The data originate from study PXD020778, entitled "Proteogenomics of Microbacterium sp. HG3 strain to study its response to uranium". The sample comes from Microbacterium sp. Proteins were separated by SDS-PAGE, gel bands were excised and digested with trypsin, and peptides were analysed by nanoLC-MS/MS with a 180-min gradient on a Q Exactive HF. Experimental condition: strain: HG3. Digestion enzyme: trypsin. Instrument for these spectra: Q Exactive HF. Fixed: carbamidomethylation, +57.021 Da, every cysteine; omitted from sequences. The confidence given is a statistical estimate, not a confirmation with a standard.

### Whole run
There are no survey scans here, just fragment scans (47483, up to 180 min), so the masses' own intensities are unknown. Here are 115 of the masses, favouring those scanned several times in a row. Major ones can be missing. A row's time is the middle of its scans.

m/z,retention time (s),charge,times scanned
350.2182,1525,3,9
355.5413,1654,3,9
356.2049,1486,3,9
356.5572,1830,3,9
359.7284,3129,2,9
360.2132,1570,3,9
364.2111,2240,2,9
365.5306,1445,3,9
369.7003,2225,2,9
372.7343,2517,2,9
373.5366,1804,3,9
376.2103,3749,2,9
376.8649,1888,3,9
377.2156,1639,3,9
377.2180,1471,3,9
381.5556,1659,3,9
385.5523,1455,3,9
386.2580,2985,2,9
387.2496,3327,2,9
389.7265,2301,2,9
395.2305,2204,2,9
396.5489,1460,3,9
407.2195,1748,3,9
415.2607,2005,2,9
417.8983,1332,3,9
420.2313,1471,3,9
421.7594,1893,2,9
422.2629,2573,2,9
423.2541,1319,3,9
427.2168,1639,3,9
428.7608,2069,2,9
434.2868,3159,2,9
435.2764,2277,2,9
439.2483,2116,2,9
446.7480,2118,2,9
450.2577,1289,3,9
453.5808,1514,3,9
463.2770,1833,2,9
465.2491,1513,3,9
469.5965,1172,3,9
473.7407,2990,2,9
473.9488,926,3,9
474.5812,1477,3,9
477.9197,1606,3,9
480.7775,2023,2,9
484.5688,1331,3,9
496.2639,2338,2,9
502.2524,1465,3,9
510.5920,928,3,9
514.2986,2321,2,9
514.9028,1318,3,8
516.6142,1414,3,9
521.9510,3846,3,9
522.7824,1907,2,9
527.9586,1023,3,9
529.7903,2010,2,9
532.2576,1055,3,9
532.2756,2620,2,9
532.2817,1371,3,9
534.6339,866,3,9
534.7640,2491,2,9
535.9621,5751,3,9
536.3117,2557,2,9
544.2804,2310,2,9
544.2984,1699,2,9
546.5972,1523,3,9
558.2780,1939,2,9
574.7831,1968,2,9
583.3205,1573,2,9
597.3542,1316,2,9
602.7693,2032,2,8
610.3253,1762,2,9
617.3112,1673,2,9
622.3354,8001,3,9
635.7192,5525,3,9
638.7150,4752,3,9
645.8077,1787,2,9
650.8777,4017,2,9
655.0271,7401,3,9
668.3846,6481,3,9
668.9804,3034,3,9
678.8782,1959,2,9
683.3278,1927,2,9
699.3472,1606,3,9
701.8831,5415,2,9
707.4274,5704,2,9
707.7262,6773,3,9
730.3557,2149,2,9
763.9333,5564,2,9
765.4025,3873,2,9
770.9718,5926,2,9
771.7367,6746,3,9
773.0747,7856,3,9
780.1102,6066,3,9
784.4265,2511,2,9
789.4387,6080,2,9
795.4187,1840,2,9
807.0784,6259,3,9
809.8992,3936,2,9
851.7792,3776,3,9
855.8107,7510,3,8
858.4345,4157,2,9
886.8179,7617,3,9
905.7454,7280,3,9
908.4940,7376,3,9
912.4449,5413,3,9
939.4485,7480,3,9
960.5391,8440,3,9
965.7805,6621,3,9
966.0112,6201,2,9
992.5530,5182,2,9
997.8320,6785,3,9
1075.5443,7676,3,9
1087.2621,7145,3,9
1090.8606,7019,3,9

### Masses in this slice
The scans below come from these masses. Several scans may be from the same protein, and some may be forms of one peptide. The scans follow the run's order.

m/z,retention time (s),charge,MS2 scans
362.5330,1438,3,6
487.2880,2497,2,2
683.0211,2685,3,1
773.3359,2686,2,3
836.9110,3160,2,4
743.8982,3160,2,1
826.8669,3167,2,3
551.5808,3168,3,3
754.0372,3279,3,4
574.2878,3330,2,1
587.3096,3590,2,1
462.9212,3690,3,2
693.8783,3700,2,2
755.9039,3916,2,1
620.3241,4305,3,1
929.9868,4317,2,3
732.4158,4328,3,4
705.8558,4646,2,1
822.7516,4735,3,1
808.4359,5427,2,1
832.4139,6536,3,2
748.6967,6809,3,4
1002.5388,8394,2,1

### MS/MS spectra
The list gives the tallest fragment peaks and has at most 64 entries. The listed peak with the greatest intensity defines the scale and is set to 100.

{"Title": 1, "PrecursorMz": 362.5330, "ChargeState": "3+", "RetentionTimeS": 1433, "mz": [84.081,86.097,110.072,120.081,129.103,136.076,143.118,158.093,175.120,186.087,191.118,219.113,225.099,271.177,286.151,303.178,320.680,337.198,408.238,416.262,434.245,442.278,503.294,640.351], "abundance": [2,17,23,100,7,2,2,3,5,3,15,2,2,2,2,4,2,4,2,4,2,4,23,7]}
Proposed sequence: FAGGLHSIAGR, probability 99%
Identified fragments: imm. L/I = 86.097 | imm. H = 110.072 | imm. F = 120.081 | y1-17 = 158.093 | y1 = 175.120 | int. AGG = 186.087 | a2 = 191.118 | b2 = 219.113 | int. HS = 225.099 | y3-17 = 286.151 | y3 = 303.178 | y6(2+) = 320.680 | y4 = 416.262 | y9(2+) = 434.245 | y5 = 503.294 | y6 = 640.351

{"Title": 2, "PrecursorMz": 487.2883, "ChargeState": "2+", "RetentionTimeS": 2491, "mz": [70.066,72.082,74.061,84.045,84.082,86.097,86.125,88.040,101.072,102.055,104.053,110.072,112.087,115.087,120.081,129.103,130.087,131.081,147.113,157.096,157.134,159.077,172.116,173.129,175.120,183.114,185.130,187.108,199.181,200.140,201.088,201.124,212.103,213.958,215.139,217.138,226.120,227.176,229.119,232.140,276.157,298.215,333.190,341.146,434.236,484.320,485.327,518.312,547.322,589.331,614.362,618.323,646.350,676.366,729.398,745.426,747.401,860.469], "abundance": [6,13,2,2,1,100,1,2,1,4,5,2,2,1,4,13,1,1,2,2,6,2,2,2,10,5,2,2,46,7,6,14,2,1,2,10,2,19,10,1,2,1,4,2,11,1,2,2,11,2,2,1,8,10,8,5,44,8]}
Proposed sequence: LLAEITGTR, probability 99%
Identified fragments: imm. T = 74.061 | imm. E-18 = 84.045 | imm. L/I = 86.097 | imm. E = 102.055 | imm. R-17 = 112.087 | int. TG-28 = 131.081 | int. LA-28 = 157.134 | int. TG = 159.077 | y1 = 175.120 | int. LA = 185.130 | a2 = 199.181 | int. AE = 201.088 | int. IT = 215.139 | b2 = 227.176 | b3 = 298.215 | y3 = 333.190 | y4 = 434.236 | y5 = 547.322 | y6 = 676.366 | y7-18 = 729.398 | y7 = 747.401

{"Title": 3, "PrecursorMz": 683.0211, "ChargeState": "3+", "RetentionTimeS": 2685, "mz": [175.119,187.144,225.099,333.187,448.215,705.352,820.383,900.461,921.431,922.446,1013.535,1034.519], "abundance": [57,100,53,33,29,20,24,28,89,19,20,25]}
Proposed sequence: TISHTVGGFILTDEKDASR, probability 90%
Identified fragments: y1 = 175.119 | a2 = 187.144 | int. SH = 225.099 | y3 = 333.187 | y4 = 448.215 | y6 = 705.352 | y7 = 820.383 | b9 = 900.461 | y8 = 921.431 | b10 = 1013.535 | y9 = 1034.519

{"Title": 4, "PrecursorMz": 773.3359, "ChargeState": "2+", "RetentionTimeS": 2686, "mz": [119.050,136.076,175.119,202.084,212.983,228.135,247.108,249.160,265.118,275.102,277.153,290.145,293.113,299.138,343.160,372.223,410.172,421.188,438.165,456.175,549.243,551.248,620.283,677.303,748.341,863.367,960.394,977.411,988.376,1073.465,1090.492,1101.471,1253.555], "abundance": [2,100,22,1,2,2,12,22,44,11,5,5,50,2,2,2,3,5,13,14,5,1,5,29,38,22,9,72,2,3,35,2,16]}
Proposed sequence: EYYINDAGAQMDR, probability 99%
Identified fragments: imm. Y = 136.076 | y1 = 175.119 | int. IN = 228.135 | int. YI-28 = 249.160 | a2 = 265.118 | b2-18 = 275.102 | int. YI = 277.153 | y2 = 290.145 | b2 = 293.113 | int. IND = 343.160 | y3 = 421.188 | b3-18 = 438.165 | b3 = 456.175 | y4 = 549.243 | b4-18 = 551.248 | y5 = 620.283 | y6 = 677.303 | y7 = 748.341 | y8 = 863.367 | y9-17 = 960.394 | y9 = 977.411 | y10-17 = 1073.465 | y10 = 1090.492 | y11 = 1253.555

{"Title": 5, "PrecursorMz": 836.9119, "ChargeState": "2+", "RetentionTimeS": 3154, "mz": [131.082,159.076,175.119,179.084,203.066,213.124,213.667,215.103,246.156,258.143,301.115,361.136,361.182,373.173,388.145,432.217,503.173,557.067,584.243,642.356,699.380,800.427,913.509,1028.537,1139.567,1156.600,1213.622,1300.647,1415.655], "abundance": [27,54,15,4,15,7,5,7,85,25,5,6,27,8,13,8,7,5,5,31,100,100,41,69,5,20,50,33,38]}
Proposed sequence: SAVDSGQDLTGPLADAR, probability 99%
Identified fragments: a2 = 131.082 | b2 = 159.076 | y1 = 175.119 | int. DS = 203.066 | int. VD = 215.103 | y2 = 246.156 | b3 = 258.143 | int. GQD = 301.115 | y3 = 361.182 | b4 = 373.173 | int. DSGQ = 388.145 | y4 = 432.217 | y6 = 642.356 | y7 = 699.380 | y8 = 800.427 | y9 = 913.509 | y10 = 1028.537 | y11-17 = 1139.567 | y11 = 1156.600 | y12 = 1213.622 | y13 = 1300.647

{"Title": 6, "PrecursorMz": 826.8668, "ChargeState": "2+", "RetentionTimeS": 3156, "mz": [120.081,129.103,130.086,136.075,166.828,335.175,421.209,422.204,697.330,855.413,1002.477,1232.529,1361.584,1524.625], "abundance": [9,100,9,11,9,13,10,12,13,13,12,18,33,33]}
Proposed sequence: KYEDDFSAGAFSGMK, probability 99%
Identified fragments: imm. F = 120.081 | y1-18 = 129.103 | y1-17 = 130.086 | imm. Y = 136.075 | y3 = 335.175 | b3 = 421.209 | y4 = 422.204 | y7 = 697.330 | y9 = 855.413 | y10 = 1002.477 | y12 = 1232.529 | y13 = 1361.584 | y14 = 1524.625

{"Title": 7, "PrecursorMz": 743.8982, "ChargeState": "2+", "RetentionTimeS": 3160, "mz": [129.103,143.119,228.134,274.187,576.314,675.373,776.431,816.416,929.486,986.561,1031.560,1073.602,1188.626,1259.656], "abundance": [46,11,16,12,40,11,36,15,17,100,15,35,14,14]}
Proposed sequence: GLGADSPITVSSAGVR, probability 99%
Identified fragments: a2 = 143.119 | b3 = 228.134 | y2 = 274.187 | y6 = 576.314 | y7 = 675.373 | y8 = 776.431 | y10 = 986.561 | y11 = 1073.602 | y12 = 1188.626 | y13 = 1259.656

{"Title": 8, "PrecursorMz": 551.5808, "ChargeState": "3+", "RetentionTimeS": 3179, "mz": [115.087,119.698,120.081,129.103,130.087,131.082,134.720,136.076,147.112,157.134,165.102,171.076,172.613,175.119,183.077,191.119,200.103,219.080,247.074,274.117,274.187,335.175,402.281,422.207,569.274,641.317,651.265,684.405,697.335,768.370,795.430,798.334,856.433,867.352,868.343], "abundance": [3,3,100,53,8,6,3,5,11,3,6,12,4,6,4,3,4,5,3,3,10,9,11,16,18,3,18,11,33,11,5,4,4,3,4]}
The same neutral mass as scan 6, in a different charge state and at about the same time. Shared peaks include that scan's y3, y4 and y7.
Proposed sequence: KYEDDFSAGAFSGMK, probability 99%
Identified fragments: imm. F = 120.081 | y1-18 = 129.103 | y1-17 = 130.087 | imm. Y = 136.076 | y1 = 147.112 | int. AGA = 200.103 | y3 = 335.175 | y4 = 422.207 | y5 = 569.274 | b5 = 651.265 | y7 = 697.335 | y8 = 768.370 | b6 = 798.334 | b7-18 = 867.352 | b7-17 = 868.343

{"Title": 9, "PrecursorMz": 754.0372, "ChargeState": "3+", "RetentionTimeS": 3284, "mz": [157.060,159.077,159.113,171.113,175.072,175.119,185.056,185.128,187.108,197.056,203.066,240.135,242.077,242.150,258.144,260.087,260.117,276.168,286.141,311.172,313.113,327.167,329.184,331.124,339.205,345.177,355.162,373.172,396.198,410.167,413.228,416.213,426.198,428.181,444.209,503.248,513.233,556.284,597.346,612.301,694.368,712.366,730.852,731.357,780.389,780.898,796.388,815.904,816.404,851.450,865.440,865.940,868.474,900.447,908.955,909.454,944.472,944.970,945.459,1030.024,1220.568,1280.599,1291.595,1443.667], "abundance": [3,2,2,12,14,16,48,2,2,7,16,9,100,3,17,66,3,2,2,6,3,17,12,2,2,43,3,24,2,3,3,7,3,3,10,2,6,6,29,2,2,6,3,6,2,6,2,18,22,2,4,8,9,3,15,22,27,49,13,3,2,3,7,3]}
Proposed sequence: DSGIASVAVYADQDRDALHTR, probability 99%
Identified fragments: int. AS = 159.077 | int. SV-28 = 159.113 | int. GI = 171.113 | a2 = 175.072 | y1 = 175.119 | b2-18 = 185.056 | int. IA = 185.128 | int. SV = 187.108 | b2 = 203.066 | int. SGI-18 = 240.135 | b3-18 = 242.077 | int. GIA = 242.150 | int. SGI = 258.144 | b3 = 260.087 | y2 = 276.168 | int. SGIA = 329.184 | a4 = 345.177 | b4-18 = 355.162 | b4 = 373.172 | y3-17 = 396.198 | y3 = 413.228 | a5 = 416.213 | b5-18 = 426.198 | b5 = 444.209 | b6-18 = 513.233 | y9(2+) = 556.284 | y5 = 597.346 | b7-18 = 612.301 | y6-18 = 694.368 | y6 = 712.366 | y12(2+) = 730.852 | y13(2+) = 780.389 | y14(2+) = 815.904 | y14(2+) isotope = 816.404 | y7-17 = 851.450 | y15(2+) = 865.440 | y7 = 868.474 | y16-17(2+) = 900.447 | y16(2+) = 908.955 | y16(2+) isotope = 909.454 | y17(2+) = 944.472 | y17(2+) isotope = 944.970 | b10-18 = 945.459 | y11-17 = 1280.599 | y12-17 = 1443.667

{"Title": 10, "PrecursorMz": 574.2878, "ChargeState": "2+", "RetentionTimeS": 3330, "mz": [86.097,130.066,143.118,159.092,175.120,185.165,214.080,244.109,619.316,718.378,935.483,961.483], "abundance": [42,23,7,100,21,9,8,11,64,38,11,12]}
Proposed sequence: WGWVGTAAGSR, probability 99%
Identified fragments: imm. W = 159.092 | y1 = 175.120 | b2 = 244.109 | y7 = 619.316 | y8 = 718.378 | y10 = 961.483

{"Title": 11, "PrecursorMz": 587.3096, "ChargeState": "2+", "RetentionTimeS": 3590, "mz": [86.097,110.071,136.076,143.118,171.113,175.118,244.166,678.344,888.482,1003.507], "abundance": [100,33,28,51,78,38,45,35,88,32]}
Proposed sequence: VADPISEAFPK, probability 90%
Identified fragments: imm. L/I = 86.097 | a2 = 143.118 | b2 = 171.113 | y2 = 244.166 | y6 = 678.344 | y8 = 888.482 | y9 = 1003.507

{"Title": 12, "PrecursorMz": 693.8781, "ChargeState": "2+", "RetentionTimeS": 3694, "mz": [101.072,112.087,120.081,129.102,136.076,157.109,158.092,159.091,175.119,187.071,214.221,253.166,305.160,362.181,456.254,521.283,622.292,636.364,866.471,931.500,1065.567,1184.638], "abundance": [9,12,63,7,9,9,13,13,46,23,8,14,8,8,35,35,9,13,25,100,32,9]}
Proposed sequence: DALRPALEAAGFR, probability 99%
Identified fragments: imm. R-17 = 112.087 | imm. F = 120.081 | y1-18 = 157.109 | y1-17 = 158.092 | y1 = 175.119 | b2 = 187.071 | y2-17 = 305.160 | y3-17 = 362.181 | b4 = 456.254 | y5 = 521.283 | y12(2+) = 636.364 | b8 = 866.471 | y9 = 931.500 | b11 = 1065.567

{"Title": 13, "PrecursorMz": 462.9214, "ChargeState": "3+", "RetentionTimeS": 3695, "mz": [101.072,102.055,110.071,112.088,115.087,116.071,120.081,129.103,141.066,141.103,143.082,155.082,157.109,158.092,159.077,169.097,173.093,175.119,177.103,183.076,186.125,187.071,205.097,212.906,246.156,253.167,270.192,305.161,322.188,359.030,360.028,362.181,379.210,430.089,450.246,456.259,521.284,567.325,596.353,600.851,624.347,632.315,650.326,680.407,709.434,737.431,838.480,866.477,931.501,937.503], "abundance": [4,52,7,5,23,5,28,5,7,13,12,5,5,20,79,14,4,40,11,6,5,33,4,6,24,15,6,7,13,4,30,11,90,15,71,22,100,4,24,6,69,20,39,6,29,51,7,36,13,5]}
Same neutral mass as scan 12, at another charge and at about the same time. Shared peaks include that scan's b2, b4, b8, y1, y5 and y9.
Proposed sequence: DALRPALEAAGFR, probability 99%
Identified fragments: imm. E = 102.055 | imm. R-17 = 112.088 | int. AA-28 = 115.087 | imm. F = 120.081 | int. PA-28 = 141.103 | int. AA = 143.082 | y1-18 = 157.109 | y1-17 = 158.092 | a2 = 159.077 | int. PA = 169.097 | y1 = 175.119 | int. GF-28 = 177.103 | b2 = 187.071 | int. GF = 205.097 | int. LR = 270.192 | y2-17 = 305.161 | y2 = 322.188 | y3-17 = 362.181 | y3 = 379.210 | y4 = 450.246 | b4 = 456.259 | y5 = 521.284 | a6 = 596.353 | y11(2+) = 600.851 | b6 = 624.347 | y6-18 = 632.315 | y6 = 650.326 | a7 = 709.434 | b7 = 737.431 | a8 = 838.480 | b8 = 866.477 | y9 = 931.501 | b9 = 937.503

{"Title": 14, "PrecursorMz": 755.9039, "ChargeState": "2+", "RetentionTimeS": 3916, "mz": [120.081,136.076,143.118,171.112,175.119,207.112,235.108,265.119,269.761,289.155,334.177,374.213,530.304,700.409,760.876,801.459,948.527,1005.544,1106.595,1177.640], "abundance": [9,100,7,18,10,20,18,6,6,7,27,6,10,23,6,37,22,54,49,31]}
Proposed sequence: VAYATGFTGLGVGAAR, probability 99%
Identified fragments: imm. F = 120.081 | imm. Y = 136.076 | a2 = 143.118 | b2 = 171.112 | y1 = 175.119 | int. AY-28 = 207.112 | int. AY = 235.108 | b3 = 334.177 | y4 = 374.213 | y6 = 530.304 | y8 = 700.409 | y9 = 801.459 | y10 = 948.527 | y11 = 1005.544 | y12 = 1106.595 | y13 = 1177.640

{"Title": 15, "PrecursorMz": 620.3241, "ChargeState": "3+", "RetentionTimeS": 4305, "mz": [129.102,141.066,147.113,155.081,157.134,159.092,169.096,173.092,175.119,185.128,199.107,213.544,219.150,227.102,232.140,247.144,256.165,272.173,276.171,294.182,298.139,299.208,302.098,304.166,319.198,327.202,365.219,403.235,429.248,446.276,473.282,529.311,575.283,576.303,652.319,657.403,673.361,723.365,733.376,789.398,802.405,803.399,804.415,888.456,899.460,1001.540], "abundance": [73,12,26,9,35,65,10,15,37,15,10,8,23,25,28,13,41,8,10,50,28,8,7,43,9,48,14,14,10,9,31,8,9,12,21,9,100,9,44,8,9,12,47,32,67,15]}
Proposed sequence: GVFVLAATSNPEAEGLQR, probability 90%
Identified fragments: a2 = 129.102 | y1 = 175.119 | int. LAA = 256.165 | a3 = 276.171 | int. PEA = 298.139 | b3 = 304.166 | b4 = 403.235 | y4 = 473.282 | y6 = 673.361 | y7 = 802.405 | y8 = 899.460

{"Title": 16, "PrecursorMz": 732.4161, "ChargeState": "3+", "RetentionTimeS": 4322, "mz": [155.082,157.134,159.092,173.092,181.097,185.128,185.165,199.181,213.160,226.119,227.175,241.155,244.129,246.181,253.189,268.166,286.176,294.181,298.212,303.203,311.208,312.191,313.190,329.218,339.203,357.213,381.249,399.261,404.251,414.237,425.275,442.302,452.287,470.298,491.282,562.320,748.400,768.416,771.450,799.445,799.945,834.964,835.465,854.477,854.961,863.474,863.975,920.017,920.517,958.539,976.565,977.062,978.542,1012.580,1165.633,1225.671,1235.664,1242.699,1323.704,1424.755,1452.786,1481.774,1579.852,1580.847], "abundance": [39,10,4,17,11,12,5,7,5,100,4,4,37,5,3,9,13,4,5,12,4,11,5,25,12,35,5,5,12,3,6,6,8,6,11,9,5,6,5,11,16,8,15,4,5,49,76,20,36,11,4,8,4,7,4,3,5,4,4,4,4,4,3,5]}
Proposed sequence: ATALLGAGANLQRPLWASTGVK, probability 99%
Identified fragments: b2-18 = 155.082 | int. AL-28 = 157.134 | imm. W = 159.092 | b2 = 173.092 | int. AL = 185.128 | int. LL-28 = 199.181 | b3-18 = 226.119 | int. LL = 227.175 | b3 = 244.129 | y2 = 246.181 | y3-17 = 286.176 | int. ALL = 298.212 | y3 = 303.203 | a4 = 329.218 | b4-18 = 339.203 | b4 = 357.213 | int. TALL = 399.261 | y4 = 404.251 | a5 = 442.302 | b5-18 = 452.287 | b5 = 470.298 | y5 = 491.282 | y6 = 562.320 | y7 = 748.400 | y15(2+) = 799.445 | y15(2+) isotope = 799.945 | y16(2+) = 834.964 | y16(2+) isotope = 835.465 | y17-18(2+) = 854.477 | y17-17(2+) = 854.961 | y17(2+) = 863.474 | y17(2+) isotope = 863.975 | y18(2+) = 920.017 | y18(2+) isotope = 920.517 | y9 = 958.539 | y19(2+) = 976.565 | y19(2+) isotope = 977.062 | y11-17 = 1225.671 | y11 = 1242.699 | y13-17 = 1452.786 | y15-17 = 1580.847

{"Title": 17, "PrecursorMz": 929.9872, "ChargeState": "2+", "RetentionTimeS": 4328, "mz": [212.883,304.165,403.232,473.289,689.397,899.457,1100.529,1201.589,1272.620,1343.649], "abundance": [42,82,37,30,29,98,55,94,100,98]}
The same neutral mass as scan 15, at another charge and at about the same time. Recurring here: that scan's b3, b4, y4 and y8.
Proposed sequence: GVFVLAATSNPEAEGLQR, probability 90%
Identified fragments: b3 = 304.165 | b4 = 403.232 | y4 = 473.289 | y8 = 899.457 | y10 = 1100.529 | y11 = 1201.589 | y12 = 1272.620 | y13 = 1343.649

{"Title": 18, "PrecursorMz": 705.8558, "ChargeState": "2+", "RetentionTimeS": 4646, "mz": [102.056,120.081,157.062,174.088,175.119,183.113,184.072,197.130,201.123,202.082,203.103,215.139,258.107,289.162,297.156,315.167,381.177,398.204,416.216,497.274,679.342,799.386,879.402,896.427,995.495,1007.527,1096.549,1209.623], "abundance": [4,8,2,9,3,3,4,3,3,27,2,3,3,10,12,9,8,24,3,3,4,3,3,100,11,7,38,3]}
Proposed sequence: NSITVPSFFENR, probability 99%
Identified fragments: imm. E = 102.056 | imm. F = 120.081 | a2 = 174.088 | y1 = 175.119 | int. SI-18 = 183.113 | b2-18 = 184.072 | int. VP = 197.130 | int. SI = 201.123 | b2 = 202.082 | int. IT = 215.139 | y2 = 289.162 | b3-18 = 297.156 | b3 = 315.167 | b4-18 = 398.204 | b4 = 416.216 | b5-18 = 497.274 | y7-17 = 879.402 | y7 = 896.427 | y8 = 995.495 | y9 = 1096.549 | y10 = 1209.623

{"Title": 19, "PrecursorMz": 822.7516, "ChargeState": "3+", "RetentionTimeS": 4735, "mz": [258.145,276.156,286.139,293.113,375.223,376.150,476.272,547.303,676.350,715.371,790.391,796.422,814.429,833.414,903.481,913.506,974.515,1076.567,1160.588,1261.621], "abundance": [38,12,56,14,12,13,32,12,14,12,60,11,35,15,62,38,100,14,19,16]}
Proposed sequence: VKDVDGTVVYETWALNEATVEK, probability 99%
Identified fragments: y2-18 = 258.145 | y2 = 276.156 | int. YE = 293.113 | y3 = 375.223 | y4 = 476.272 | y5 = 547.303 | y6 = 676.350 | b7 = 715.371 | y7 = 790.391 | b8-18 = 796.422 | b8 = 814.429 | y8 = 903.481 | b9 = 913.506 | y9 = 974.515 | b10 = 1076.567 | y10 = 1160.588 | y11 = 1261.621

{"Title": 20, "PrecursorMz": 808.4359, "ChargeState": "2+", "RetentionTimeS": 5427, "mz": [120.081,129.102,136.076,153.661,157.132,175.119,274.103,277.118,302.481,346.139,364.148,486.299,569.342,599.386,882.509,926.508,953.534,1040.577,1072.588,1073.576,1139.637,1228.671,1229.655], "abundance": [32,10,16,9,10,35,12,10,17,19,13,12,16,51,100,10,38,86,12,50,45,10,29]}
Proposed sequence: EFSIVSAPADLPTLR, probability 99%
Identified fragments: imm. F = 120.081 | y1 = 175.119 | b2 = 277.118 | b3-18 = 346.139 | b3 = 364.148 | y4 = 486.299 | y5 = 599.386 | y8 = 882.509 | y9 = 953.534 | y10 = 1040.577 | y11 = 1139.637

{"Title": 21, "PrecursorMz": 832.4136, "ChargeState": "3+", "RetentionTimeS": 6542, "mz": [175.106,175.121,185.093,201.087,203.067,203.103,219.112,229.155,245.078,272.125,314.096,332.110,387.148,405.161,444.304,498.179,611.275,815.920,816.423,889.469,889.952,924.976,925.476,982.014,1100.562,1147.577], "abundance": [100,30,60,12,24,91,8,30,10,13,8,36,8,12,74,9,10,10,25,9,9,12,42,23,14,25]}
Proposed sequence: TTSDELAFAEAELGESLTADLRR, probability 90%
Identified fragments: a2 = 175.106 | y1 = 175.121 | b2-18 = 185.093 | int. AE = 201.087 | int. SD = 203.067 | b2 = 203.103 | int. AF = 219.112 | int. DE = 245.078 | b3-18 = 272.125 | int. SDE-18 = 314.096 | int. SDE = 332.110 | b4-18 = 387.148 | b4 = 405.161 | y3 = 444.304 | y15(2+) = 815.920 | y16(2+) = 889.469 | y17(2+) = 924.976 | y10-17 = 1100.562

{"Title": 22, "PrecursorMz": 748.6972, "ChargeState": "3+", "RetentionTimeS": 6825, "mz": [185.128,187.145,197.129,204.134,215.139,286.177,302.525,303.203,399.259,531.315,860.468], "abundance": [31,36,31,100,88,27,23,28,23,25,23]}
Proposed sequence: no peptide assigned

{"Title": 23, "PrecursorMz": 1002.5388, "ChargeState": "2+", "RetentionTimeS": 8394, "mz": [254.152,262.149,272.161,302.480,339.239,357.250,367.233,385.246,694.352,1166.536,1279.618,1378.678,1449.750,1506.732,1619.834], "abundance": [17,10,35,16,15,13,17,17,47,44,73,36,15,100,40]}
Proposed sequence: LGTIIGAVIDELDGFEVSR, probability 99%
Identified fragments: b3-18 = 254.152 | y2 = 262.149 | b3 = 272.161 | a4 = 357.250 | b4-18 = 367.233 | b4 = 385.246 | y6 = 694.352 | y10 = 1166.536 | y11 = 1279.618 | y12 = 1378.678 | y13 = 1449.750 | y14 = 1506.732 | y15 = 1619.834

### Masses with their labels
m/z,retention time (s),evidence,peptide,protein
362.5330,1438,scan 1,FAGGLHSIAGR,whiA
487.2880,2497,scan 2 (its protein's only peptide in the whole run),LLAEITGTR,Carbohydrate ABC transporter permease (A0AAD3ZZF7) (rests on one peptide)
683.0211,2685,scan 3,TISHTVGGFILTDEKDASR,-
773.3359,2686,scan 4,EYYINDAGAQMDR,-
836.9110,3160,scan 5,SAVDSGQDLTGPLADAR,-
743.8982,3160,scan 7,GLGADSPITVSSAGVR,-
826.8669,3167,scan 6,KYEDDFSAGAFSGMK,-
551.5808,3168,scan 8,KYEDDFSAGAFSGMK,-
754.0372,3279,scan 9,DSGIASVAVYADQDRDALHTR,-
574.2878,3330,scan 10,WGWVGTAAGSR,-
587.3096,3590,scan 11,VADPISEAFPK,-
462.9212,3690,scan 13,DALRPALEAAGFR,dapC
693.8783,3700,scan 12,DALRPALEAAGFR,dapC
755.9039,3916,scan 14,VAYATGFTGLGVGAAR,FAD-dependent oxidoreductase (A0AAD3X4I5)
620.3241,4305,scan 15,GVFVLAATSNPEAEGLQR,-
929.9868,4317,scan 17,GVFVLAATSNPEAEGLQR,-
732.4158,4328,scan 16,ATALLGAGANLQRPLWASTGVK,-
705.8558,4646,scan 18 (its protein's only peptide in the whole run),NSITVPSFFENR,putP (rests on one peptide)
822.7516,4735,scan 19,VKDVDGTVVYETWALNEATVEK,-
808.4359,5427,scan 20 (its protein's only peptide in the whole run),EFSIVSAPADLPTLR,Flavodoxin reductase (A0AAD3X1S6) (rests on one peptide)
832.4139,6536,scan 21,TTSDELAFAEAELGESLTADLRR,-
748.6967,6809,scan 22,no label,-
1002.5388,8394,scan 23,LGTIIGAVIDELDGFEVSR,-